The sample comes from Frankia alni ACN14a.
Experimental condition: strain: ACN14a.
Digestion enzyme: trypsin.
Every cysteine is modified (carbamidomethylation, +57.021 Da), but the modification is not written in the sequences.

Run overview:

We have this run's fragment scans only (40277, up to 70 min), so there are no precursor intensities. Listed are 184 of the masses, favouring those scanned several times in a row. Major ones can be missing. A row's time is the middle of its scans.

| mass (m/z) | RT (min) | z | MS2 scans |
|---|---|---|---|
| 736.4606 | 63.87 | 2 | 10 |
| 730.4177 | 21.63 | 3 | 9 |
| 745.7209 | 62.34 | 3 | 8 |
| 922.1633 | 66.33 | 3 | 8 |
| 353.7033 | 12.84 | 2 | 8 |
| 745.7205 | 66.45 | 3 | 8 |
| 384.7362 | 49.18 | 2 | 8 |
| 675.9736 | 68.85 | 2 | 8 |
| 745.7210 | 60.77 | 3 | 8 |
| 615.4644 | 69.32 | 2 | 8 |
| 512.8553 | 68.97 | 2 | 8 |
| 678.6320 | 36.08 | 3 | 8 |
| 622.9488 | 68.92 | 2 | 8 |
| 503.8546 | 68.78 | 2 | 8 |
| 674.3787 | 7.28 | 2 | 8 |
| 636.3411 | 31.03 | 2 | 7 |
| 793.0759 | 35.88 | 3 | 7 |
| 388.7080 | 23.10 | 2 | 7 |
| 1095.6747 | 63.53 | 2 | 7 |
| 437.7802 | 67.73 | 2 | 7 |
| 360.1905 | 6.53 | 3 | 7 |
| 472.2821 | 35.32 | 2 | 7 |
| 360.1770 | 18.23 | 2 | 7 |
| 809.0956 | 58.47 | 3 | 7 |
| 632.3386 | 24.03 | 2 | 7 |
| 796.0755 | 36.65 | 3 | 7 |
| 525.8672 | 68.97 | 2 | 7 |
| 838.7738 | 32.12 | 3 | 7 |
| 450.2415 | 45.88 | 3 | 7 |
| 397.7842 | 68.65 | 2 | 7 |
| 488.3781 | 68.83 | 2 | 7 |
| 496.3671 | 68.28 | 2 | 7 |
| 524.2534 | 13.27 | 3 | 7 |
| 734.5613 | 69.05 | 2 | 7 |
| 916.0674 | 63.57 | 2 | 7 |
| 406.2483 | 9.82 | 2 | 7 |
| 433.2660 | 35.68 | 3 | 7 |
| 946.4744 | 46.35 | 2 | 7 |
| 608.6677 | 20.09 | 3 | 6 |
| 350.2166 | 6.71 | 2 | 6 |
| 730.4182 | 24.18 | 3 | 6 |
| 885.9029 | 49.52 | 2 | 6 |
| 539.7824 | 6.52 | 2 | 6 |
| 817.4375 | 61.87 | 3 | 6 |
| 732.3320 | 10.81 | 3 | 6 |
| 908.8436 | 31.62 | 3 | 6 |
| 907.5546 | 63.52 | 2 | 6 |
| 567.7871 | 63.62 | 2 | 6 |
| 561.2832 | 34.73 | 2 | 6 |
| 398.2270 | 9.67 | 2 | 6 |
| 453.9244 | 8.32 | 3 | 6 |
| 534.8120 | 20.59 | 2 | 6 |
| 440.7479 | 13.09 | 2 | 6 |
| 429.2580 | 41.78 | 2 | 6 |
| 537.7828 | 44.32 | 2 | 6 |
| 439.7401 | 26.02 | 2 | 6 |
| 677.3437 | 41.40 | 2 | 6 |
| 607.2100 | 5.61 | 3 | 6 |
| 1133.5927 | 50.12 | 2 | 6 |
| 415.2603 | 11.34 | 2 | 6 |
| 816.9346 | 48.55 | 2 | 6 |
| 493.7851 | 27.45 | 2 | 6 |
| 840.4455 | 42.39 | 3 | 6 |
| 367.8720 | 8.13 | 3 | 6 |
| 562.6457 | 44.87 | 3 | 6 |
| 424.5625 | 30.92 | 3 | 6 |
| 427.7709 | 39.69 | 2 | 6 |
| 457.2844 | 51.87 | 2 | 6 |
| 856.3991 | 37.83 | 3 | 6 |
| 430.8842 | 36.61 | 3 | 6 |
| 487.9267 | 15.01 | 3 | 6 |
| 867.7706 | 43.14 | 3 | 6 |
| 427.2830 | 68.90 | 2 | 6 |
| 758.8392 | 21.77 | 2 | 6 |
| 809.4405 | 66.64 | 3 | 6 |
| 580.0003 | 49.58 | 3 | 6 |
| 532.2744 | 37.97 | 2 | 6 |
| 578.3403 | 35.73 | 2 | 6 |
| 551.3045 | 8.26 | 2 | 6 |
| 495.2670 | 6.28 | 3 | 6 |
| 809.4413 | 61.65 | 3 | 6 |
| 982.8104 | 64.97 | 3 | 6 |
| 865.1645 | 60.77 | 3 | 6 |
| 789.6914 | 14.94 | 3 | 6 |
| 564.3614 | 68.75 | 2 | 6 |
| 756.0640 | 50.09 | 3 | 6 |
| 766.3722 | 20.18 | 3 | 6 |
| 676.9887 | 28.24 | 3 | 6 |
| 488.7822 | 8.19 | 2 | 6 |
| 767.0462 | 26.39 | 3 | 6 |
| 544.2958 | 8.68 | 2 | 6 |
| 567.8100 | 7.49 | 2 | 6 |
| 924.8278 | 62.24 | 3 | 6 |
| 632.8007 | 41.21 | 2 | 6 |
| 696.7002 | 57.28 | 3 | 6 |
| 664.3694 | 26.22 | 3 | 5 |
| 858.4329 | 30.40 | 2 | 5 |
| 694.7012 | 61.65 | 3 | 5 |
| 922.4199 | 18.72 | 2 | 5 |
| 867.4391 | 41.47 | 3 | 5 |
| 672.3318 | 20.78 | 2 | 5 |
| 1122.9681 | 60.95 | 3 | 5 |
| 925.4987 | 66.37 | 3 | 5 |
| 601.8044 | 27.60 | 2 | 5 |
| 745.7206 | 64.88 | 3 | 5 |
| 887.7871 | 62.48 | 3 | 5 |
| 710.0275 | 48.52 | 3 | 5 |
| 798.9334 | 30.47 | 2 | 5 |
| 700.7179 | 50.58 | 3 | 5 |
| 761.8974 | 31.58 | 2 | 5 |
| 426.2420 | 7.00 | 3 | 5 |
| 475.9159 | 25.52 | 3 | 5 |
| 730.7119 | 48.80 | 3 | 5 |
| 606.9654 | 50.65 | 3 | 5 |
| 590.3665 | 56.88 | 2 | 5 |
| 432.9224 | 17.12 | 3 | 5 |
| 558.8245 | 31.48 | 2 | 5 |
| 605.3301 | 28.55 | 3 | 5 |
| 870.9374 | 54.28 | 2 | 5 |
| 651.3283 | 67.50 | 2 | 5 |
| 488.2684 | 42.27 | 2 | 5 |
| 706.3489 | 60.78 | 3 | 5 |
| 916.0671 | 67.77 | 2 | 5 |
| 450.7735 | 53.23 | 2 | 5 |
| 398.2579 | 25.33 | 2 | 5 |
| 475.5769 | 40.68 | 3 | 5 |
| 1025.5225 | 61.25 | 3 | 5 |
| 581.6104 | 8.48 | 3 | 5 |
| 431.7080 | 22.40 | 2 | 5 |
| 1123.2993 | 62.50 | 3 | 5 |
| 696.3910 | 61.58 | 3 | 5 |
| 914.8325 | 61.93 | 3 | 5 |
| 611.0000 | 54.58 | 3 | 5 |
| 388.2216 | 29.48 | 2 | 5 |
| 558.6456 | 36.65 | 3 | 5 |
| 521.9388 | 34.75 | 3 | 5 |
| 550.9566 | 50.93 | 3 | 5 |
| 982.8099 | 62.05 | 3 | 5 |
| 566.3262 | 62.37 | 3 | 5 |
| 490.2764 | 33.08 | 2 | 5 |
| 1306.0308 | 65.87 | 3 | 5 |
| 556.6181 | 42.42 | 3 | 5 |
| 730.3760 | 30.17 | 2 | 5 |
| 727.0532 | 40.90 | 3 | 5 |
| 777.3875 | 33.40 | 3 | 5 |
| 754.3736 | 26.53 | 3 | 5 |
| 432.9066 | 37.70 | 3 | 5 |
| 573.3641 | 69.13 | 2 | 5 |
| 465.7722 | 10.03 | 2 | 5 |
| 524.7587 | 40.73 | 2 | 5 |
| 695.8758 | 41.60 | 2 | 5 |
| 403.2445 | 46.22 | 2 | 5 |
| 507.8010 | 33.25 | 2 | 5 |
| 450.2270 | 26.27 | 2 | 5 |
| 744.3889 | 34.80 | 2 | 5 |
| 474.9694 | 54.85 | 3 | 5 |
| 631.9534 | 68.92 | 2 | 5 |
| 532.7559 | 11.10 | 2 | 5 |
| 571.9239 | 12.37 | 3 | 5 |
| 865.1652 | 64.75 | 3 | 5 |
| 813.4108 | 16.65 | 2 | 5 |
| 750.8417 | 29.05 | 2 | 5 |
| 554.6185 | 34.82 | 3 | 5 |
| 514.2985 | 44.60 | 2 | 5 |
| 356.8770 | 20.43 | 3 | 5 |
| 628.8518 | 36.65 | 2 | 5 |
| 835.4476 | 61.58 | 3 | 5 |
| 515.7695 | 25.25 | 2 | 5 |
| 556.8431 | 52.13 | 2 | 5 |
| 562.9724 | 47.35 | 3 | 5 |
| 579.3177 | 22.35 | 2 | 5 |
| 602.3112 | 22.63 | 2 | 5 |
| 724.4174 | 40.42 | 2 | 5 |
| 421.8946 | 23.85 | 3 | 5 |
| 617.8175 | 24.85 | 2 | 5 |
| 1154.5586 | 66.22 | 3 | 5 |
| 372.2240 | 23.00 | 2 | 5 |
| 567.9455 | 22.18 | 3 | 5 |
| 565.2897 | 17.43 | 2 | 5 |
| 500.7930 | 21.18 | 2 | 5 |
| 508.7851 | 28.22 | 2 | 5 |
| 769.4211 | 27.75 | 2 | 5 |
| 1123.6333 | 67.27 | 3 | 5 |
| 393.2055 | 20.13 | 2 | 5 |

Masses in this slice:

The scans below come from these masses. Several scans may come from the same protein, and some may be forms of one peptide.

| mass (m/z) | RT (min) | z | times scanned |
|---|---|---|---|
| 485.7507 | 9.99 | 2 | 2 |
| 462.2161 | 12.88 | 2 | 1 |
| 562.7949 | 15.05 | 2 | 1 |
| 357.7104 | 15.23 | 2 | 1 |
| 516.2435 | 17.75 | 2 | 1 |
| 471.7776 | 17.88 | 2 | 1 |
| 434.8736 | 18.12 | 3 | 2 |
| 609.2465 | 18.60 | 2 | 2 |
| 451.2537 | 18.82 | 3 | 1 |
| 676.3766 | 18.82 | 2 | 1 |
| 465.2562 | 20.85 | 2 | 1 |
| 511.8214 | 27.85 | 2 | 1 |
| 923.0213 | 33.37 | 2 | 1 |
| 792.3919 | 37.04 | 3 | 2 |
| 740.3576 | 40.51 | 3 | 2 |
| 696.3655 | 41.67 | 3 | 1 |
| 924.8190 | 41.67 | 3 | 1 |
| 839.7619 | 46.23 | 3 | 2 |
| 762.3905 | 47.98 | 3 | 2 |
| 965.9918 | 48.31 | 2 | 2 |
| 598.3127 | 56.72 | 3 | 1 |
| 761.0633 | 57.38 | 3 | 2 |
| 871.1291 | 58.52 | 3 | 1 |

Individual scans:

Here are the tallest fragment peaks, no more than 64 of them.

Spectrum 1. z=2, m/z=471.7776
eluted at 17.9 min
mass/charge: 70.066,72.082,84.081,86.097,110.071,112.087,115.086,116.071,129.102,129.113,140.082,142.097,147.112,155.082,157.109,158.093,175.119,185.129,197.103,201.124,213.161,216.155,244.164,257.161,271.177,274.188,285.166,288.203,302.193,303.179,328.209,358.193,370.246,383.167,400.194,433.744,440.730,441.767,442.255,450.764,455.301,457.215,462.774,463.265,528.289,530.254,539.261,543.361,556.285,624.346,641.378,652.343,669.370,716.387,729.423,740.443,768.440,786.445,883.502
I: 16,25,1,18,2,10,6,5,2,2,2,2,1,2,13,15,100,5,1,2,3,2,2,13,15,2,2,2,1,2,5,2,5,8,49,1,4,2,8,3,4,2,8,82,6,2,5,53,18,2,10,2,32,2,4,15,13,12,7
Peptide candidates:
  RGADGVLVR (confidence 0.99)
From: DNA-directed RNA polymerase subunit beta' (rpoC, Q0RRS9)
Identified fragments:
- y1 +R, 175.119
- y2 +V, 274.188
- y5 +GVL, 543.361
- y7 +AD, 729.423
- y8 +G, 786.445
- b3 +RGA, 285.166
- b4 +D, 400.194
- b5 +G, 457.215
- b6 +V, 556.285
- b7 +L, 669.370
- b8 +V, 768.440
- y1-H2O, 157.109
- y1-NH3, 158.093
- y2-NH3, 257.161
- y3-NH3, 370.246
- b2-NH3, 197.103
- b4-NH3, 383.167
- b6-NH3, 539.261
- b7-NH3, 652.343
- a1, 129.113
- a6, 528.289
- a8, 740.443
- parent-H2O++, 462.774
- parent-NH3++, 463.265
- int. VL, 213.161
- immonium V, 72.082
- immonium L/I, 86.097
- immonium R-NH3, 112.087

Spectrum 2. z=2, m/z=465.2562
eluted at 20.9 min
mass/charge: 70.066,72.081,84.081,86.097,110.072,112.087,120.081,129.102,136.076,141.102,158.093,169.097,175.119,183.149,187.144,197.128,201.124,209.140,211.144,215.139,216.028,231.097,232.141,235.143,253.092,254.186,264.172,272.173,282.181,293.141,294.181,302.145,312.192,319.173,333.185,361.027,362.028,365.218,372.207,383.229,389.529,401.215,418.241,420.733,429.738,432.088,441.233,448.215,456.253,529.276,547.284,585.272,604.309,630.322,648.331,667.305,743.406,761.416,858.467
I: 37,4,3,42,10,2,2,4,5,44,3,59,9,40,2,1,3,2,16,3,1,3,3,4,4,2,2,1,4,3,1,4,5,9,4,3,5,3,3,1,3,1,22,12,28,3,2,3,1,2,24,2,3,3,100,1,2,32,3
Peptide candidates:
  APITEVSGR (confidence 0.99)
From: DNA-directed RNA polymerase subunit beta' (rpoC, Q0RRS9)
Identified fragments:
- y1 +R, 175.119
- y2 +G, 232.141
- y3 +S, 319.173
- y4 +V, 418.241
- y5 +E, 547.284
- y6 +T, 648.331
- y7 +I, 761.416
- y8 +P, 858.467
- y8++, 429.738
- b2 +AP, 169.097
- b3 +I, 282.181
- b4 +T, 383.229
- y1-NH3, 158.093
- y3-NH3, 302.145
- y4-NH3, 401.215
- y5-H2O, 529.276
- y6-H2O, 630.322
- y7-H2O, 743.406
- y7-H2O++, 372.207
- y8-H2O++, 420.733
- b3-H2O, 264.172
- b4-H2O, 365.218
- a2, 141.102
- a3, 254.186
- parent-H2O++, 456.253
- int. PI-CO, 183.149
- int. IT-CO, 187.144
- int. IT-H2O, 197.128
- int. PI, 211.144
- int. IT, 215.139
- int. TE, 231.097
- int. PIT-H2O, 294.181
- int. PIT, 312.192
- int. PITE, 441.233
- immonium P, 70.066
- immonium V, 72.081
- immonium L/I, 86.097
- immonium R-NH3, 112.087

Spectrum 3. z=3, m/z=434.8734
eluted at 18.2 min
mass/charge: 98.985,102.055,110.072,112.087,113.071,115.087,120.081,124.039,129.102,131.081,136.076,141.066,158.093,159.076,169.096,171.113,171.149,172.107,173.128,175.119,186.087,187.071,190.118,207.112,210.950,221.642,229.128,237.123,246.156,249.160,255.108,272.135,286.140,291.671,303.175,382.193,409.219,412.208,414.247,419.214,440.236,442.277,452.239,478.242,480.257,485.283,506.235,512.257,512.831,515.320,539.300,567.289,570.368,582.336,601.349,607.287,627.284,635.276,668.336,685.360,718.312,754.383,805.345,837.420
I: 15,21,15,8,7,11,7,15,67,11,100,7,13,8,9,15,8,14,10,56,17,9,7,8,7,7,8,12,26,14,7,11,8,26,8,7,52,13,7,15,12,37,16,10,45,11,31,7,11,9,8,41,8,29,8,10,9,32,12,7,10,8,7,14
Peptide candidates:
  DRYAETSAYAR (confidence 0.99)
From: DNA-directed RNA polymerase subunit beta' (rpoC, Q0RRS9)
Identified fragments:
- y1 +R, 175.119
- y2 +A, 246.156
- y3 +Y, 409.219
- y4 +A, 480.257
- y5 +S, 567.289
- y6 +T, 668.336
- b2 +DR, 272.135
- b4 +YA, 506.235
- b5 +E, 635.276
- y1-NH3, 158.093
- y2-NH3, 229.128
- b2-NH3, 255.108
- b6-H2O, 718.312
- b7-H2O, 805.345
- a4, 478.242
- a5, 607.287
- int. SA-CO, 131.081
- int. SA-H2O, 141.066
- int. SA, 159.076
- immonium E, 102.055
- immonium R-NH3, 112.087
- immonium Y, 136.076

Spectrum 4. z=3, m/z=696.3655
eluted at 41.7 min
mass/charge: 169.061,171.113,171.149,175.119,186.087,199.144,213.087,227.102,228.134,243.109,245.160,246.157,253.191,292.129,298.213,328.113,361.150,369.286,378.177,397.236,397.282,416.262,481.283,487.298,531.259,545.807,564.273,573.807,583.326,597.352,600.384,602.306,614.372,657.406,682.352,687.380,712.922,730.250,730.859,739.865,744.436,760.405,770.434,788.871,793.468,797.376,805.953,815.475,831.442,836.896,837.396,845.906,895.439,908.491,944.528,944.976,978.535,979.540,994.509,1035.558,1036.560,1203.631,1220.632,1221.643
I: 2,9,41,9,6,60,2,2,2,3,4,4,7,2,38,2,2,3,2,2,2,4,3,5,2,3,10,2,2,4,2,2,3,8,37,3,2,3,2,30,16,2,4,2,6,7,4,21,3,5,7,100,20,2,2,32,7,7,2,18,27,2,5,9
Peptide candidates:
  VVVVPDDGSEEIAYPVSRR (confidence 0.99)
From: DNA-directed RNA polymerase subunit beta' (rpoC, Q0RRS9)
Identified fragments:
- y1 +R, 175.119
- y5, 614.372
- y8++ +IAY, 481.283
- y9++ +E, 545.807
- y12++ +GSE, 682.352
- y13++ +D, 739.865
- y14++ +D, 797.376
- y15++ +P, 845.906
- y16++ +V, 895.439
- y17++ +V, 944.976
- y18++ +V, 994.509
- b2 +VV, 199.144
- b3 +V, 298.213
- b4 +V, 397.282
- y5-NH3, 597.352
- y6-NH3, 760.405
- y7-NH3, 831.442
- y8-NH3, 944.528
- y13-H2O++, 730.859
- y14-NH3++, 788.871
- y15-H2O++, 836.896
- y15-NH3++, 837.396
- a2, 171.149
- a4, 369.286
- int. PD, 213.087
- int. PDD, 328.113
Further peaks fit a co-eluting peptide: AVGQGYASGLAGIAR [z=2] - b2 171.113, b3 228.134, y2 246.157, y4 416.262, y5 487.298, y6 600.384, y7 657.406, y8 744.436, y9 815.475, y10 978.535, y11 1035.558, y13 1220.632

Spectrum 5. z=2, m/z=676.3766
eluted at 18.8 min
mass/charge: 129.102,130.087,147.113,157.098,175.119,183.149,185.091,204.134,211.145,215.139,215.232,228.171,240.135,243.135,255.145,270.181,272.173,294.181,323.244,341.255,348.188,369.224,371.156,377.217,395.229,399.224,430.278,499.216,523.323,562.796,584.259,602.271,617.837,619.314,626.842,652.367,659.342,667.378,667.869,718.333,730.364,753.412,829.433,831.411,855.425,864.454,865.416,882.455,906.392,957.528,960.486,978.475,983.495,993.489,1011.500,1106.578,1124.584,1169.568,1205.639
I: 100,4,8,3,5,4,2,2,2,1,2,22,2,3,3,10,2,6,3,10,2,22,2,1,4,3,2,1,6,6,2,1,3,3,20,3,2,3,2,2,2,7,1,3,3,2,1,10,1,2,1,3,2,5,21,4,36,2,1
Peptide candidates:
  VKIEETEKTFK (confidence 0.99)
From: DNA-directed RNA polymerase subunit beta' (rpoC, Q0RRS9)
Identified fragments:
- y1 +K, 147.113
- y2 +F, 294.181
- y3 +T, 395.229
- y4 +K, 523.323
- y5 +E, 652.367
- y6 +T, 753.412
- y7 +E, 882.455
- y8 +E, 1011.500
- y9 +I, 1124.584
- y9++, 562.796
- y10++ +K, 626.842
- b2 +VK, 228.171
- b3 +I, 341.255
- b7, 829.433
- b8 +K, 957.528
- b10 +TF, 1205.639
- y1-H2O, 129.102
- y1-NH3, 130.087
- y3-H2O, 377.217
- y7-H2O, 864.454
- y8-H2O, 993.489
- y9-H2O, 1106.578
- y10-H2O++, 617.837
- b2-NH3, 211.145
- b3-H2O, 323.244
- parent-H2O++, 667.378
- parent-NH3++, 667.869
- int. IE-CO, 215.139
- int. IE, 243.135
Further peaks fit a co-eluting peptide: SPADQSNVADPPR [z=2] - y1 175.119, b2 185.091, y2 272.173, y3 369.224, b4 371.156, b5 499.216, y9 983.495

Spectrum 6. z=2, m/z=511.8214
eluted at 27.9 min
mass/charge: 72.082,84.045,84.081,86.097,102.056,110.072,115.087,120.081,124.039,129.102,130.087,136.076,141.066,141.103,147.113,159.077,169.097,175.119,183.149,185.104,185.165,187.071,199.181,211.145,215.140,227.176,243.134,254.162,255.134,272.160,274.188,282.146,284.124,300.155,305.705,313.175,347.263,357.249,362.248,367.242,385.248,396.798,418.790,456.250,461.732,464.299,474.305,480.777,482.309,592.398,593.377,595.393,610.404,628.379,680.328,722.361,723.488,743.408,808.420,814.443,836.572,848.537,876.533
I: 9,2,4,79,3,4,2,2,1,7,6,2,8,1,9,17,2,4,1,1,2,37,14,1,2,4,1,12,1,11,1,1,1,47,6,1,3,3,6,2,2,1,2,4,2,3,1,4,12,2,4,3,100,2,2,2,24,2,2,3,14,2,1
Peptide candidates:
  GEIIPRPIK (confidence 0.99)
From: DNA-directed RNA polymerase subunit beta' (rpoC, Q0RRS9)
Identified fragments:
- y1 +K, 147.113
- y3 +PI, 357.249
- y5 +PR, 610.404
- y5++, 305.705
- y6 +I, 723.488
- y6++, 362.248
- y7 +I, 836.572
- y7++, 418.790
- b2 +GE, 187.071
- b3 +I, 300.155
- b8, 876.533
- y1-H2O, 129.102
- y1-NH3, 130.087
- y5-NH3, 593.377
- y8-H2O++, 474.305
- b3-H2O, 282.146
- a2, 159.077
- a3, 272.160
- a8, 848.537
- int. IP-CO, 183.149
- int. II-CO, 199.181
- int. IP, 211.145
- int. EI-CO, 215.140
- int. II, 227.176
- int. EI, 243.134
- int. PR, 254.162
- int. IPRP, 464.299
- immonium E-H2O, 84.045
- immonium K-NH3, 84.081
- immonium L/I, 86.097
- immonium E, 102.056

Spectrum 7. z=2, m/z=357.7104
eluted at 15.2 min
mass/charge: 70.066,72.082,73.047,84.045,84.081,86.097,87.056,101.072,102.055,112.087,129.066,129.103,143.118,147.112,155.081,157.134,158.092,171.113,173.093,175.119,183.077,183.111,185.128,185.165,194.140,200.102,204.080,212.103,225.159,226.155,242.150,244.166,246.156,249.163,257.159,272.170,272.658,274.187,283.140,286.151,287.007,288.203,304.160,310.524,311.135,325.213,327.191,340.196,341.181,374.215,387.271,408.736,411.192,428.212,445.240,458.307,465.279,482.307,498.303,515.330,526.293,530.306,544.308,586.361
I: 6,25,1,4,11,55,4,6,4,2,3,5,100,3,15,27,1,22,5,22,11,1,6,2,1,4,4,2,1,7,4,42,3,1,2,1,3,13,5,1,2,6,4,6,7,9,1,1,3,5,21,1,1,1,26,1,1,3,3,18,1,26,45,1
Peptide candidates:
  GLVSNPK (confidence 0.90)
From: DNA-directed RNA polymerase subunit beta' (rpoC, Q0RRS9)
Identified fragments:
- y1 +K, 147.112
- y2 +P, 244.166
- y4 +SN, 445.240
- y5 +V, 544.308
- y5++, 272.658
- b2 +GL, 171.113
- y1-H2O, 129.103
- y2-H2O, 226.155
- y3-H2O, 340.196
- y3-NH3, 341.181
- y4-NH3, 428.212
- y5-H2O, 526.293
- a2, 143.118
- int. NP, 212.103
- immonium P, 70.066
- immonium V, 72.082
- immonium K-NH3, 84.081
- immonium L/I, 86.097
- immonium N, 87.056

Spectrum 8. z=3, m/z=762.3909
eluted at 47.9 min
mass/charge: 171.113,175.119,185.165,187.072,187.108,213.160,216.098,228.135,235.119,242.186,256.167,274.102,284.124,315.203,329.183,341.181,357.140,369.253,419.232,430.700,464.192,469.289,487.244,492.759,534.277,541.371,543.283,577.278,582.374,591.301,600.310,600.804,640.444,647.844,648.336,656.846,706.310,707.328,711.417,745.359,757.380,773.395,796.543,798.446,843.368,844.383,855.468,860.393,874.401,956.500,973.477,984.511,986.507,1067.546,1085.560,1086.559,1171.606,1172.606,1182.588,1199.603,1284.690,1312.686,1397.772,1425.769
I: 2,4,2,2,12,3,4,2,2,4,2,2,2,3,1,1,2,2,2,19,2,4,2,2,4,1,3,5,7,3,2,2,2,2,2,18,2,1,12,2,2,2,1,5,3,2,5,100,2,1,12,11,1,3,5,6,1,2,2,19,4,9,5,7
Peptide candidates:
  RVNVLESGETNLLPGELCER (confidence 0.99)
From: DNA-directed RNA polymerase subunit beta' (rpoC, Q0RRS9)
Identified fragments:
- y1 +R, 175.119
- y3 +CE, 464.192
- y4 +L, 577.278
- y7 +PGE, 860.393
- y7++, 430.700
- y8 +L, 973.477
- y8++, 487.244
- y9 +L, 1086.559
- y10++ +N, 600.804
- b4, 469.289
- b5 +L, 582.374
- b6 +E, 711.417
- b7 +S, 798.446
- b8 +G, 855.468
- b9 +E, 984.511
- b9++, 492.759
- b10 +T, 1085.560
- b10++, 543.283
- b11 +N, 1199.603
- b11++, 600.310
- b12 +L, 1312.686
- b12++, 656.846
- b13 +L, 1425.769
- y7-NH3, 843.368
- b8-H2O++, 419.232
- b10-H2O, 1067.546
- b10-H2O++, 534.277
- b11-H2O++, 591.301
- b12-H2O++, 647.844
- b12-NH3++, 648.336
- a11, 1171.606
- a12, 1284.690
- a13, 1397.772
- int. VL-CO, 185.165
- int. GE, 187.072
- int. VL, 213.160
- int. TN, 216.098
- int. NL, 228.135
- int. ESG, 274.102
- int. PGE, 284.124
- int. TNL, 329.183
- a11 isotope, 1172.606

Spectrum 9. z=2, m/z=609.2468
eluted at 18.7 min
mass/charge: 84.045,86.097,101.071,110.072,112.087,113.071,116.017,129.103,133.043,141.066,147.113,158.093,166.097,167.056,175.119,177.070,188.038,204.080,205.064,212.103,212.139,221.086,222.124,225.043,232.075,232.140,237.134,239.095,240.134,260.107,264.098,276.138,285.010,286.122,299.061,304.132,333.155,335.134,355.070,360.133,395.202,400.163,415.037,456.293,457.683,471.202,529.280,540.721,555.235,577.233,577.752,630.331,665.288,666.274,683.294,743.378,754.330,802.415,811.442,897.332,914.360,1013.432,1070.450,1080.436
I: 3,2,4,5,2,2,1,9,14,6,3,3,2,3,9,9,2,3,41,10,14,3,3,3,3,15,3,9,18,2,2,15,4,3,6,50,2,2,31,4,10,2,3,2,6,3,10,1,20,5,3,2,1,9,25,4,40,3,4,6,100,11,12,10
Peptide candidates:
  M[Oxidation]GVCAQCYGR (confidence 0.99)
From: DNA-directed RNA polymerase subunit beta' (rpoC, Q0RRS9)
Identified fragments:
- y1 +R, 175.119
- y2 +G, 232.140
- y3 +Y, 395.202
- y4 +C, 555.235
- y5 +Q, 683.294
- y6 +A, 754.330
- y7 +C, 914.360
- y7++, 457.683
- y8 +V, 1013.432
- y9 +G, 1070.450
- b2 +M[Oxidation]G, 205.064
- b3 +V, 304.132
- y1-NH3, 158.093
- y7-NH3, 897.332
- b2-CH4SO, 141.066
- b3-CH4SO, 240.134
- b3-H2O, 286.122
- b4-CH4SO, 400.163
- b5-CH4SO, 471.202
- a2, 177.070
- a3, 276.138
- int. CA-CO, 204.080
- int. CA, 232.075
- int. VC, 260.107
- int. CAQ, 360.133
- immonium Q-NH3, 84.045
- immonium Q, 101.071
- immonium R-NH3, 112.087
- immonium C(cam), 133.043

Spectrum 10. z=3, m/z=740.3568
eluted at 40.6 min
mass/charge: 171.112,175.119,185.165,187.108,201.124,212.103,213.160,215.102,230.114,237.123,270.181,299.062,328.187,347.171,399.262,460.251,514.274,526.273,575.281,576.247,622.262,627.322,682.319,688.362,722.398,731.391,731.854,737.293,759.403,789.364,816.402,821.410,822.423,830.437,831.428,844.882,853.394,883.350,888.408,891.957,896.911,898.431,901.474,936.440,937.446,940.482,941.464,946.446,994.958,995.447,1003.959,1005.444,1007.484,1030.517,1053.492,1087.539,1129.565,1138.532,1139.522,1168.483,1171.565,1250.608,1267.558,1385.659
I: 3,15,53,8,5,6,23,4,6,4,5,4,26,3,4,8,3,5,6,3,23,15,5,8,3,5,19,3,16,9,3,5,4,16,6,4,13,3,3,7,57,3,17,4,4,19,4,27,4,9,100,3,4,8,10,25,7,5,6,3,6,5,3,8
Peptide candidates:
  LVDVSQDVIVREEDCGTER (confidence 0.99)
From: DNA-directed RNA polymerase subunit beta' (rpoC, Q0RRS9)
Identified fragments:
- y1 +R, 175.119
- y5, 622.262
- y6 +D, 737.293
- y9++ +REE, 576.247
- y11++ +IV, 682.319
- y12++ +V, 731.854
- y13++ +D, 789.364
- y14++ +Q, 853.394
- y15++ +S, 896.911
- y16++ +V, 946.446
- y17++ +D, 1003.959
- y18++ +V, 1053.492
- b2 +LV, 213.160
- b3 +D, 328.187
- y14-NH3++, 844.882
- y16-H2O++, 937.446
- y17-H2O++, 994.958
- y17-NH3++, 995.447
- a2, 185.165
- int. VS, 187.108
- int. VD, 215.102

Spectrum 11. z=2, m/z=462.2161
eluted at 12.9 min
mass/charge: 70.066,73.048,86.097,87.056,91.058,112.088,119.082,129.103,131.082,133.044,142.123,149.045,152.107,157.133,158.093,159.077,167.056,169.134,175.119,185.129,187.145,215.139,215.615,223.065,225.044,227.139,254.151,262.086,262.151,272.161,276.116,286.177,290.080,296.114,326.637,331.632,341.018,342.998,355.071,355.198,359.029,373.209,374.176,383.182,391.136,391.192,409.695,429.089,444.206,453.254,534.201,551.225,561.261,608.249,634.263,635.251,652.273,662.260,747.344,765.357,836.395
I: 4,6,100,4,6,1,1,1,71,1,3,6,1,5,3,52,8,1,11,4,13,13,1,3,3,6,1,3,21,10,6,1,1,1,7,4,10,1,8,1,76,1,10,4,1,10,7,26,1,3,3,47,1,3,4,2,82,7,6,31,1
Peptide candidates:
  SALTCESR (confidence 0.99)
From: DNA-directed RNA polymerase subunit beta' (rpoC, Q0RRS9)
Identified fragments:
- y1 +R, 175.119
- y2 +S, 262.151
- y3 +E, 391.192
- y4 +C, 551.225
- y4++, 276.116
- y5 +T, 652.273
- y5++, 326.637
- y6 +L, 765.357
- y6++, 383.182
- y7 +A, 836.395
- b2 +SA, 159.077
- b3 +L, 272.161
- b4 +T, 373.209
- y1-NH3, 158.093
- y4-NH3, 534.201
- y5-H2O, 634.263
- y5-NH3, 635.251
- y6-H2O, 747.344
- y6-H2O++, 374.176
- y7-H2O++, 409.695
- b3-H2O, 254.151
- b4-H2O, 355.198
- a2, 131.082
- int. AL-CO, 157.133
- int. AL, 185.129
- int. LT-CO, 187.145
- int. LT, 215.139
- int. TC, 262.086
- int. ALT, 286.177
- int. CE, 290.080
- immonium L/I, 86.097
- immonium R-NH3, 112.088
- immonium C(cam), 133.044

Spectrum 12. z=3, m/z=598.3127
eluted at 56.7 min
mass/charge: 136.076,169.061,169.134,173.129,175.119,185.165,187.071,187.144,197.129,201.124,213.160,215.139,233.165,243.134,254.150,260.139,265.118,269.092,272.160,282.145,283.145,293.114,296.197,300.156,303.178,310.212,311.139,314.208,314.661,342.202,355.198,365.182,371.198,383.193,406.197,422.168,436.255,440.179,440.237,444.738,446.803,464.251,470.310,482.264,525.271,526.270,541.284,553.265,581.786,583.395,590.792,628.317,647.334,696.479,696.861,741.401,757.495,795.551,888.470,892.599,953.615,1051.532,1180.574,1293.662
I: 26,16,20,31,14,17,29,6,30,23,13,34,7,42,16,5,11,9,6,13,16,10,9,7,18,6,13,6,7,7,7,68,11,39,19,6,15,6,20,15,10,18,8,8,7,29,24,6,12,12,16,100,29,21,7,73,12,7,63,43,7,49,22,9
Peptide candidates:
  EGLTVLEYFISTHGAR (confidence 0.99)
From: DNA-directed RNA polymerase subunit beta' (rpoC, Q0RRS9)
Identified fragments:
- y1 +R, 175.119
- y3 +GA, 303.178
- y4 +H, 440.237
- y5 +T, 541.284
- y6 +S, 628.317
- y6++, 314.661
- y7 +I, 741.401
- y8 +F, 888.470
- y8++, 444.738
- y9 +Y, 1051.532
- y9++, 526.270
- y10 +E, 1180.574
- y10++, 590.792
- y11 +L, 1293.662
- y11++, 647.334
- y12++ +V, 696.861
- b2 +EG, 187.071
- b3 +L, 300.156
- y10-H2O++, 581.786
- b2-H2O, 169.061
- b3-H2O, 282.145
- b4-H2O, 383.193
- b5-H2O, 482.264
- a3, 272.160
- int. TV-CO, 173.129
- int. VL-CO, 185.165
- int. LT-CO, 187.144
- int. LT-H2O, 197.129
- int. TV, 201.124
- int. VL, 213.160
- int. LT, 215.139
- int. LE, 243.134
- int. EY-CO, 265.118
- int. YF-CO, 283.145
- int. EY, 293.114
- int. LTV-H2O, 296.197
- int. YF, 311.139
- int. LTV, 314.208
- int. VLE, 342.202
- int. LEY, 406.197
- int. EYF-H2O, 422.168
- int. EYF, 440.179
- int. LEYF, 553.265
- immonium Y, 136.076

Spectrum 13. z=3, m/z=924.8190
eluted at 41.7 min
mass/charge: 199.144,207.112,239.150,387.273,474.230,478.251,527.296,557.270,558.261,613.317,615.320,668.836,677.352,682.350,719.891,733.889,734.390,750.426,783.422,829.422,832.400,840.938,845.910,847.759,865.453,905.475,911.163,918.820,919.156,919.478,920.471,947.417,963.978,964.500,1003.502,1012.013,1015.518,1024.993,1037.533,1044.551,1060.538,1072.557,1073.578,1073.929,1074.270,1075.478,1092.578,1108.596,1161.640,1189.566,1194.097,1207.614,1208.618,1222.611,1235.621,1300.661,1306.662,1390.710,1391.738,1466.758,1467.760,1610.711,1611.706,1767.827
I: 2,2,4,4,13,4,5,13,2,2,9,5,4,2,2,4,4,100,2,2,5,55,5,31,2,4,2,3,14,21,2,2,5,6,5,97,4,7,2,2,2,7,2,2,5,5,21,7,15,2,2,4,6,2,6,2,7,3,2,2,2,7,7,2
Peptide candidates:
  VREGDRIEVGNQIVDGAVDPHEVLR (confidence 0.90)
From: DNA-directed RNA polymerase subunit beta' (rpoC, Q0RRS9)
Identified fragments:
- y3 +VLR, 387.273
- y6 +PHE, 750.426
- y7 +D, 865.453
- y10 +GAV, 1092.578
- y11 +D, 1207.614
- y12 +V, 1306.662
- y20++, 1108.596
- b5, 557.270
- b8++ +RIE, 478.251
- b11++ +VGN, 613.317
- b12++ +Q, 677.352
- b13 +I, 1466.758
- b13++, 733.889
- b14++ +V, 783.422
- b15++ +D, 840.938
- b19++, 1012.013
- b20++ +P, 1060.538
- b2-NH3, 239.150
- b9-NH3, 1037.533
- b12-NH3++, 668.836
- b19-NH3++, 1003.502
- parent-H2O+++, 918.820
- b13++ isotope, 734.390
- y11 isotope, 1208.618
- b13 isotope, 1467.760

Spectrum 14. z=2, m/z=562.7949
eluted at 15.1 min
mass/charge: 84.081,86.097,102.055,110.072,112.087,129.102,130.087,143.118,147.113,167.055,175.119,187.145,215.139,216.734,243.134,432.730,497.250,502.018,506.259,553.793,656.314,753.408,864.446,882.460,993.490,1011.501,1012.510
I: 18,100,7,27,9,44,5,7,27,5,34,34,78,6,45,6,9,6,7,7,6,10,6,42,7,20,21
Compared with scan 5, this peptide measures about 227.16 Da lighter. Recurring here: that scan's y1, y6, y7 and y8.
Peptide candidates:
  IEETEKTFK (confidence 0.99)
From: DNA-directed RNA polymerase subunit beta' (rpoC, Q0RRS9)
Identified fragments:
- y1 +K, 147.113
- y6, 753.408
- y7 +E, 882.460
- y8 +E, 1011.501
- y8++, 506.259
- b2 +IE, 243.134
- y1-H2O, 129.102
- y1-NH3, 130.087
- y7-H2O, 864.446
- y7-H2O++, 432.730
- y8-H2O, 993.490
- y8-H2O++, 497.250
- a2, 215.139
- parent-H2O++, 553.793
- immonium K-NH3, 84.081
- immonium L/I, 86.097
- immonium E, 102.055
- y8 isotope, 1012.510

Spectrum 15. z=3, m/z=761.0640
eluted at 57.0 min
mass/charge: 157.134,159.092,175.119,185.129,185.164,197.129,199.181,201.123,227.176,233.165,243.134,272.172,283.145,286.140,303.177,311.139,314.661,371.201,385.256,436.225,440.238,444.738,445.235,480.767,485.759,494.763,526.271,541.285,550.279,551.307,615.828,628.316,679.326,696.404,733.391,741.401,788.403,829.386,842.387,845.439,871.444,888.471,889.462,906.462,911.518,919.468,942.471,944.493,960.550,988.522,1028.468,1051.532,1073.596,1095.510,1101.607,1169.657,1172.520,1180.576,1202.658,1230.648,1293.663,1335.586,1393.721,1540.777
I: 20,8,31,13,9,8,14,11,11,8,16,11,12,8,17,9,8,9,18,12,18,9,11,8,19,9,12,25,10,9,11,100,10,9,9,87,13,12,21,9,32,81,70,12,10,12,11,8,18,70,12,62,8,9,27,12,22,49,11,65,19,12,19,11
Relative to scan 12, this peptide measures about 488.25 Da heavier. The peaks in common include that scan's y6++, y7, y8, y8++, y9, y9++, y10 and y11. Shifted by that mass: that scan's b3 to 788.403 (b7 here).
Peptide candidates:
  ANFREGLTVLEYFISTHGAR (confidence 0.99)
From: DNA-directed RNA polymerase subunit beta' (rpoC, Q0RRS9)
Identified fragments:
- y1 +R, 175.119
- y3 +GA, 303.177
- y4 +H, 440.238
- y5 +T, 541.285
- y6 +S, 628.316
- y6++, 314.661
- y7 +I, 741.401
- y7++, 371.201
- y8 +F, 888.471
- y8++, 444.738
- y9 +Y, 1051.532
- y9++, 526.271
- y10 +E, 1180.576
- y11 +L, 1293.663
- b7, 788.403
- b8 +T, 889.462
- b8++, 445.235
- b9 +V, 988.522
- b9++, 494.763
- b10 +L, 1101.607
- b10++, 551.307
- b11 +E, 1230.648
- b11++, 615.828
- b12 +Y, 1393.721
- b13 +F, 1540.777
- b8-H2O, 871.444
- b8-H2O++, 436.225
- b9-H2O++, 485.759
- a11, 1202.658
- int. TV, 201.123
- int. LE, 243.134
- int. YF-CO, 283.145
- int. YF, 311.139

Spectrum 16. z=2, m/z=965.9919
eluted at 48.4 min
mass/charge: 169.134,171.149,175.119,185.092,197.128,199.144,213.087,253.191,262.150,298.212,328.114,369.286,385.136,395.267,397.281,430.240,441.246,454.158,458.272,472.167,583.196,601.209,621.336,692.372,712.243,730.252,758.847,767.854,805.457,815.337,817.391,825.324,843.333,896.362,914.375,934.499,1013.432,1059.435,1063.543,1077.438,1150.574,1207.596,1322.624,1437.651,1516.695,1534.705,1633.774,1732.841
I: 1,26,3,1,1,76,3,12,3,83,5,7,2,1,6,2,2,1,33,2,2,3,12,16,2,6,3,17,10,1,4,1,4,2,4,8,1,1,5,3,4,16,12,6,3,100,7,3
Compared with scan 4, the neutral mass is about 156.11 Da lighter. The peaks in common include that scan's b2, b3, b4 and y1. Shifted by that mass, divided by the ion's charge: scan 4's y5 to 458.272 (y4 here), y15++ to 767.854 (y14++ here), y16++ to 817.391 (y15++ here).
Peptide candidates:
  VVVVPDDGSEEIAYPVSR (confidence 0.99)
From: DNA-directed RNA polymerase subunit beta' (rpoC, Q0RRS9)
Identified fragments:
- y1 +R, 175.119
- y2 +S, 262.150
- y4 +PV, 458.272
- y5 +Y, 621.336
- y6 +A, 692.372
- y7 +I, 805.457
- y8 +E, 934.499
- y9 +E, 1063.543
- y10 +S, 1150.574
- y11 +G, 1207.596
- y12 +D, 1322.624
- y13 +D, 1437.651
- y14 +P, 1534.705
- y14++, 767.854
- y15 +V, 1633.774
- y15++, 817.391
- y16 +V, 1732.841
- b2 +VV, 199.144
- b3 +V, 298.212
- b4 +V, 397.281
- y4-NH3, 441.246
- y14-H2O, 1516.695
- y14-H2O++, 758.847
- a2, 171.149
- a4, 369.286
- int. VP-CO, 169.134
- int. PD-CO, 185.092
- int. VP, 197.128
- int. PD, 213.087
- int. PDD, 328.114
- int. PDDG, 385.136
- int. VVVP, 395.267
- int. PDDGS, 472.167
- int. PDDGSE, 601.209

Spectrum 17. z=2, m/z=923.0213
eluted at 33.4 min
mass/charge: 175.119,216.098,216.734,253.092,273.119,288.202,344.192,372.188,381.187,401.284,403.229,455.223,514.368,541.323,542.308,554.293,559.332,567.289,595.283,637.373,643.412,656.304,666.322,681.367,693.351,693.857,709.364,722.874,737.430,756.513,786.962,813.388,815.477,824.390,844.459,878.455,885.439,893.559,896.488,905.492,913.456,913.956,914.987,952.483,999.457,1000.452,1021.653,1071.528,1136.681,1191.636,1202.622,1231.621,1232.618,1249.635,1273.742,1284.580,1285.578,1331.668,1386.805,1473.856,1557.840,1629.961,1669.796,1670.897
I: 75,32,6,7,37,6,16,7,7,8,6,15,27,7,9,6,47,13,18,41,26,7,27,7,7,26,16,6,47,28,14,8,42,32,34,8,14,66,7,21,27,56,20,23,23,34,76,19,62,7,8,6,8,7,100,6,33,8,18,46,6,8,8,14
Peptide candidates:
  SQGVSIHDKHIEIIIR (confidence 0.99)
From: DNA-directed RNA polymerase subunit beta' (rpoC, Q0RRS9)
Identified fragments:
- y1 +R, 175.119
- y2 +I, 288.202
- y3 +I, 401.284
- y4 +I, 514.368
- y5 +E, 643.412
- y7 +HI, 893.559
- y8 +K, 1021.653
- y9 +D, 1136.681
- y10 +H, 1273.742
- y10++, 637.373
- y11 +I, 1386.805
- y12 +S, 1473.856
- y12++, 737.430
- y13++ +V, 786.962
- y14 +G, 1629.961
- y14++, 815.477
- b2 +SQ, 216.098
- b3 +G, 273.119
- b4 +V, 372.188
- b7 +SIH, 709.364
- b8 +D, 824.390
- b9 +K, 952.483
- b11 +HI, 1202.622
- b12 +E, 1331.668
- b13++ +I, 722.874
- b14 +I, 1557.840
- b6-H2O, 554.293
- b10-H2O, 1071.528
- a4, 344.192
- a7, 681.367
- int. HD, 253.092
- int. HDK, 381.187

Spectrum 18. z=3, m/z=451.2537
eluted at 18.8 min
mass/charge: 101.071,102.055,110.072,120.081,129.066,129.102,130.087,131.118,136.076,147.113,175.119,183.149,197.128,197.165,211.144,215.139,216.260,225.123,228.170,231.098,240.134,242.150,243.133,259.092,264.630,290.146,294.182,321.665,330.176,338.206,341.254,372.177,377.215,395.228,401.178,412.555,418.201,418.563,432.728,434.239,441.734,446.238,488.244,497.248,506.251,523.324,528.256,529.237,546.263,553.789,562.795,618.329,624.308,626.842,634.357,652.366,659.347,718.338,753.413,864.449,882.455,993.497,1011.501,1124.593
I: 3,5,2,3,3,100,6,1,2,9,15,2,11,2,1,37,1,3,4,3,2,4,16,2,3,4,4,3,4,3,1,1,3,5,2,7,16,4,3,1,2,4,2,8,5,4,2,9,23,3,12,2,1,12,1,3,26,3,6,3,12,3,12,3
The same neutral mass as scan 5, in a different charge state and at about the same time. The peaks in common include that scan's y4, y5, y6, y7, y8, y9, y9++ and y10++.
Peptide candidates:
  VKIEETEKTFK (confidence 0.99)
From: DNA-directed RNA polymerase subunit beta' (rpoC, Q0RRS9)
Identified fragments:
- y1 +K, 147.113
- y2 +F, 294.182
- y3 +T, 395.228
- y4 +K, 523.324
- y5 +E, 652.366
- y6 +T, 753.413
- y6++, 377.215
- y7 +E, 882.455
- y7++, 441.734
- y8 +E, 1011.501
- y8++, 506.251
- y9 +I, 1124.593
- y9++, 562.795
- y10++ +K, 626.842
- b2 +VK, 228.170
- b3 +I, 341.254
- y1-H2O, 129.102
- y1-NH3, 130.087
- y5-H2O, 634.357
- y7-H2O, 864.449
- y7-H2O++, 432.728
- y8-H2O, 993.497
- y8-H2O++, 497.248
- y9-H2O++, 553.789
- y10-NH3++, 618.329
- b2-NH3, 211.144
- int. IEE, 372.177
- immonium E, 102.055
- immonium F, 120.081

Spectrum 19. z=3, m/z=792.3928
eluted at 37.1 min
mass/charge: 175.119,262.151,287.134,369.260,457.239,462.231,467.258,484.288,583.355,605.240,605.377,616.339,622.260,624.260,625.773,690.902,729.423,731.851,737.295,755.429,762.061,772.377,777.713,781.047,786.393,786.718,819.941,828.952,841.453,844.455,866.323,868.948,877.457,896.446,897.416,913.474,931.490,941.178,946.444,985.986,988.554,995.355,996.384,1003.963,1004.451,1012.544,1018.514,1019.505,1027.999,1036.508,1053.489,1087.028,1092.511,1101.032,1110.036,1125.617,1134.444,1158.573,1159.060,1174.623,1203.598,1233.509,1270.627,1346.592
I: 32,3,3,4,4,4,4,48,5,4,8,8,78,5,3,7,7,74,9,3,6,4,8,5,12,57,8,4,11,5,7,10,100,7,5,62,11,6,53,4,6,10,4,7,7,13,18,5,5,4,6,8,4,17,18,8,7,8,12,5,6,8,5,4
Relative to scan 10, this peptide measures about 156.11 Da heavier. Recurring here: scan 10's y1, y5, y6, y12++, y16++, y17++ and y18++. Shifted by that mass: that scan's b2 to 369.260 (b3 here), b3 to 484.288 (b4 here).
Peptide candidates:
  RLVDVSQDVIVREEDCGTER (confidence 0.99)
From: DNA-directed RNA polymerase subunit beta' (rpoC, Q0RRS9)
Identified fragments:
- y1 +R, 175.119
- y4 +GTE, 462.231
- y5 +C, 622.260
- y6 +D, 737.295
- y7 +E, 866.323
- y10++ +VRE, 625.773
- y12++ +VI, 731.851
- y16++, 946.444
- y17++ +D, 1003.963
- y18++ +V, 1053.489
- y19++ +L, 1110.036
- b3 +RLV, 369.260
- b4 +D, 484.288
- b5 +V, 583.355
- b8 +SQD, 913.474
- b8++, 457.239
- b9 +V, 1012.544
- b10 +I, 1125.617
- b12++ +VR, 690.902
- b13++ +E, 755.429
- b14++ +E, 819.941
- b15++ +D, 877.457
- b17++ +CG, 985.986
- b18++ +T, 1036.508
- b19++ +E, 1101.032
- y2-NH3, 287.134
- y5-NH3, 605.240
- y9-NH3, 1134.444
- y10-NH3, 1233.509
- y11-NH3, 1346.592
- b4-NH3, 467.258
- b8-NH3, 896.446
- b15-NH3++, 868.948
- b18-NH3++, 1027.999
- b19-NH3++, 1092.511
- parent-H2O+++, 786.393
- parent-NH3+++, 786.718
Further peaks fit a co-eluting peptide: ILIHQPSAQGEGQSSDIEIQAR [z=3] - b5 605.377, y5 616.339, y6 729.423, y7 844.455, y8 931.490, b9 988.554, y9 1018.514, b11 1174.623, y11 1203.598

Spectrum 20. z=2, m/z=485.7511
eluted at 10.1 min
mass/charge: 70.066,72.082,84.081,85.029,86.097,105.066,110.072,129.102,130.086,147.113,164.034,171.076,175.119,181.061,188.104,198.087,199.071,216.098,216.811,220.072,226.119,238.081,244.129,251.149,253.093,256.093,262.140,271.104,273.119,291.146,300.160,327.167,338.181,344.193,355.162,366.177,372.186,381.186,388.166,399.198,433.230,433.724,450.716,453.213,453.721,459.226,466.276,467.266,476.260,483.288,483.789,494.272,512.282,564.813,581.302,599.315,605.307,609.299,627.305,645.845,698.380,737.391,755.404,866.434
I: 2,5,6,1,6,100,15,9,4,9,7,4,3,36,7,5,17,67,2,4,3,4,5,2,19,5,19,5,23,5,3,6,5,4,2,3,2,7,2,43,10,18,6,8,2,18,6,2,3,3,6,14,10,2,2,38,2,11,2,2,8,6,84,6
Compared with scan 17, the neutral mass is about 874.54 Da lighter. Shared peaks include that scan's b2, b3 and b4. Shifted by that mass, divided by the ion's charge: that scan's y8 to 147.113 (y1 here), y9 to 262.140 (y2 here), y10 to 399.198 (y3 here), y12 to 599.315 (y5 here), y12++ to 300.160 (y5++ here).
Peptide candidates:
  SQGVSIHDK (confidence 0.99)
From: DNA-directed RNA polymerase subunit beta' (rpoC, Q0RRS9)
Identified fragments:
- y1 +K, 147.113
- y2 +D, 262.140
- y3 +H, 399.198
- y4 +I, 512.282
- y5 +S, 599.315
- y5++, 300.160
- y6 +V, 698.380
- y7 +G, 755.404
- b2 +SQ, 216.098
- b3 +G, 273.119
- b4 +V, 372.186
- y1-H2O, 129.102
- y1-NH3, 130.086
- y2-H2O, 244.129
- y3-H2O, 381.186
- y4-H2O, 494.272
- y5-H2O, 581.302
- y7-H2O, 737.391
- y8-NH3, 866.434
- y8-H2O++, 433.230
- y8-NH3++, 433.724
- b2-H2O, 198.087
- b2-NH3, 199.071
- b3-NH3, 256.093
- b4-NH3, 355.162
- a2, 188.104
- a4, 344.193
- int. IH, 251.149
- int. HD, 253.093
- int. SIH, 338.181
- int. IHD, 366.177
- int. SIHD, 453.213
- immonium V, 72.082
- immonium K-NH3, 84.081
- immonium L/I, 86.097
- immonium H, 110.072

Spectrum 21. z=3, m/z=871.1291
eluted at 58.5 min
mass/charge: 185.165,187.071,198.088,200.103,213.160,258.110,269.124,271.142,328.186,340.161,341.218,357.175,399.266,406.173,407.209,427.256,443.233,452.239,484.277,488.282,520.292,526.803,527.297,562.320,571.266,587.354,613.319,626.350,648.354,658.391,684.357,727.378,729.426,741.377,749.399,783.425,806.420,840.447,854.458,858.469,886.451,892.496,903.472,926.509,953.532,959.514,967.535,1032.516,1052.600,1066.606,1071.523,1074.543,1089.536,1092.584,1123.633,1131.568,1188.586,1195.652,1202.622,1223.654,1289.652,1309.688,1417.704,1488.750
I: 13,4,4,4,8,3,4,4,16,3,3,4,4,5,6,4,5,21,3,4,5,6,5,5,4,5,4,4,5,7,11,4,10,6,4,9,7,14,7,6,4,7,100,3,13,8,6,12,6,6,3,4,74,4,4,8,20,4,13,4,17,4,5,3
Peptide candidates:
  LVDVGEAVGIVAAQSIGEPGTQLTMR (confidence 0.99)
From: DNA-directed RNA polymerase subunit beta' (rpoC, Q0RRS9)
Identified fragments:
- y3 +TMR, 407.209
- y4 +L, 520.292
- y5 +Q, 648.354
- y6 +T, 749.399
- y7 +G, 806.420
- y8 +P, 903.472
- y8++, 452.239
- y9 +E, 1032.516
- y10 +G, 1089.536
- y11 +I, 1202.622
- y12 +S, 1289.652
- y13 +Q, 1417.704
- y14 +A, 1488.750
- b2 +LV, 213.160
- b3 +D, 328.186
- b4 +V, 427.256
- b5 +G, 484.277
- b6 +E, 613.319
- b7 +A, 684.357
- b8 +V, 783.425
- b9 +G, 840.447
- b10 +I, 953.532
- b11 +V, 1052.600
- b12 +A, 1123.633
- y8-NH3, 886.451
- y8-H2O++, 443.233
- y10-H2O, 1071.523
- a2, 185.165
- int. GE, 187.071
- int. AQ, 200.103
- int. GEA, 258.110
- int. AAQ, 271.142
- int. AVGI, 341.218
- int. VGEA, 357.175

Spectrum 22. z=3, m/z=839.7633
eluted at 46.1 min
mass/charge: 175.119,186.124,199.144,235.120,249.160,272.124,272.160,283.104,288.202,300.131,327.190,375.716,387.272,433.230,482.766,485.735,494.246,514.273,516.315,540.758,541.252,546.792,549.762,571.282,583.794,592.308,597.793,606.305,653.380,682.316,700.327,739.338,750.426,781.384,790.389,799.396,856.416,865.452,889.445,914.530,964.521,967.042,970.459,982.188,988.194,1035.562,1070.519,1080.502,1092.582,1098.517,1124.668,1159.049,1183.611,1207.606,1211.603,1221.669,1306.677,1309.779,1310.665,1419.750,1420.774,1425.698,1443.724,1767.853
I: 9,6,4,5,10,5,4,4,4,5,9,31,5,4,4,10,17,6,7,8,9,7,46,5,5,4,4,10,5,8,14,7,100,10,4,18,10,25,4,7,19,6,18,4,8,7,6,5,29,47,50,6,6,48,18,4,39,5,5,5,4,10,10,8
Against scan 13, the neutral mass is about 255.17 Da lighter. Shared peaks include that scan's y3, y6, y7, y10, y11 and y12. Moved by the same mass, divided by the ion's charge: that scan's b11++ to 485.735 (b9++ here), b12++ to 549.762 (b10++ here), b13 to 1211.603 (b11 here), b13++ to 606.305 (b11++ here).
Peptide candidates:
  EGDRIEVGNQIVDGAVDPHEVLR (confidence 0.99)
From: DNA-directed RNA polymerase subunit beta' (rpoC, Q0RRS9)
Identified fragments:
- y1 +R, 175.119
- y2 +L, 288.202
- y3 +V, 387.272
- y4 +E, 516.315
- y5++ +H, 327.190
- y6 +P, 750.426
- y6++, 375.716
- y7 +D, 865.452
- y7++, 433.230
- y8 +V, 964.521
- y8++, 482.766
- y9 +A, 1035.562
- y10 +G, 1092.582
- y10++, 546.792
- y11 +D, 1207.606
- y12 +V, 1306.677
- y13 +I, 1419.750
- b5, 571.282
- b6 +E, 700.327
- b7 +V, 799.396
- b8 +G, 856.416
- b9 +N, 970.459
- b9++, 485.735
- b10 +Q, 1098.517
- b10++, 549.762
- b11 +I, 1211.603
- b11++, 606.305
- b12 +V, 1310.665
- b13 +D, 1425.698
- b17, 1767.853
- b6-H2O, 682.316
- b7-H2O, 781.384
- b10-H2O, 1080.502
- b10-H2O++, 540.758
- b10-NH3++, 541.252
- b11-NH3++, 597.793
- a10, 1070.519
- a11, 1183.611
- int. PH, 235.120
- int. VDG, 272.124
- int. GNQ, 300.131

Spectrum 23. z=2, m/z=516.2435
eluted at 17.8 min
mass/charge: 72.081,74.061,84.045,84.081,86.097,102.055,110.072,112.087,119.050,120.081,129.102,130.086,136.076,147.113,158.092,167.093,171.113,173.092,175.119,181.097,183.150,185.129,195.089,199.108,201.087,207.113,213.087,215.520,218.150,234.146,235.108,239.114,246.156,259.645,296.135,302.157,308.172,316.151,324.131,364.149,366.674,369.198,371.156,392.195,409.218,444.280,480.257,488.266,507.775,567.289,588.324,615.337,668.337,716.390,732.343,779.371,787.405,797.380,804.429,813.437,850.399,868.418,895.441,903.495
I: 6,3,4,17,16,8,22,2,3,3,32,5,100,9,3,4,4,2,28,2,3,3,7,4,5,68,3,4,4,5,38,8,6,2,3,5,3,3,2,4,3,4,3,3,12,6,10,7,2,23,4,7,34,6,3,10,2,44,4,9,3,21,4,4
Against scan 3, the neutral mass is about 271.13 Da lighter. Shared peaks include scan 3's y1, y2, y3, y4, y5 and y6. Moved by the same mass: that scan's b4 to 235.108 (b2 here), b5 to 364.149 (b3 here).
Peptide candidates:
  YAETSAYAR (confidence 0.99)
From: DNA-directed RNA polymerase subunit beta' (rpoC, Q0RRS9)
Identified fragments:
- y1 +R, 175.119
- y2 +A, 246.156
- y3 +Y, 409.218
- y4 +A, 480.257
- y5 +S, 567.289
- y6 +T, 668.337
- y7 +E, 797.380
- y8 +A, 868.418
- b2 +YA, 235.108
- b3 +E, 364.149
- y1-NH3, 158.092
- y3-NH3, 392.195
- y7-H2O, 779.371
- y8-H2O, 850.399
- a2, 207.113
- int. AE-CO, 173.092
- int. AE, 201.087
- immonium T, 74.061
- immonium E-H2O, 84.045
- immonium E, 102.055
- immonium R-NH3, 112.087
- immonium Y, 136.076
Further peaks fit a co-eluting peptide: THGIHGEPTVFGHR [z=3] - b2 239.114, b3 296.135, y3 369.198, y5 615.337, b7 732.343, y7 813.437

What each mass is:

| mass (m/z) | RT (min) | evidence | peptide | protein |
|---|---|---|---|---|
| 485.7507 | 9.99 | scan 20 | SQGVSIHDK | rpoC |
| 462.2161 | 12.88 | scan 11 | SALTCESR | rpoC |
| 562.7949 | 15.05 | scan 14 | IEETEKTFK | rpoC |
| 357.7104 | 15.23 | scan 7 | GLVSNPK | rpoC |
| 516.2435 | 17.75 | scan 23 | YAETSAYAR | rpoC |
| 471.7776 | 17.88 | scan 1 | RGADGVLVR | rpoC |
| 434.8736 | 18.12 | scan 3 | DRYAETSAYAR | rpoC |
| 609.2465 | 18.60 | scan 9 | M[Oxidation]GVCAQCYGR | rpoC |
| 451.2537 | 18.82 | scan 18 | VKIEETEKTFK | rpoC |
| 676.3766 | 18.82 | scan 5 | VKIEETEKTFK | rpoC |
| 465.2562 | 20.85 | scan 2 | APITEVSGR | rpoC |
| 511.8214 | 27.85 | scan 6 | GEIIPRPIK | rpoC |
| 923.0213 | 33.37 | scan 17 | SQGVSIHDKHIEIIIR | rpoC |
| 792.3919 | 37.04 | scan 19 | RLVDVSQDVIVREEDCGTER | rpoC |
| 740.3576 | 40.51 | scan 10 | LVDVSQDVIVREEDCGTER | rpoC |
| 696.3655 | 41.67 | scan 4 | VVVVPDDGSEEIAYPVSRR | rpoC |
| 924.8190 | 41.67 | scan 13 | VREGDRIEVGNQIVDGAVDPHEVLR | rpoC |
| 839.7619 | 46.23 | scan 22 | EGDRIEVGNQIVDGAVDPHEVLR | rpoC |
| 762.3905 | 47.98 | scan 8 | RVNVLESGETNLLPGELCER | rpoC |
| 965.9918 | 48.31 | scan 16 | VVVVPDDGSEEIAYPVSR | rpoC |
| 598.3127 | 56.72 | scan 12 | EGLTVLEYFISTHGAR | rpoC |
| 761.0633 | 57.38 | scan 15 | ANFREGLTVLEYFISTHGAR | rpoC |
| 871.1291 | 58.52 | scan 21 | LVDVGEAVGIVAAQSIGEPGTQLTMR | rpoC |

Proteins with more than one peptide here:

- Scans 1, 2, 3, 4, 5, 6, 7, 8, 9, 10, 11, 12, 13, 14, 15, 16, 17, 18, 19, 20, 21, 22 and 23: 22 peptides of DNA-directed RNA polymerase subunit beta' (rpoC, Q0RRS9). These scans cover residues 808-843, 862-881, 890-909, 950-967, 974-999, 1031-1069, 1074-1098, 1119-1134 and 1139-1158 of its 1296 residues.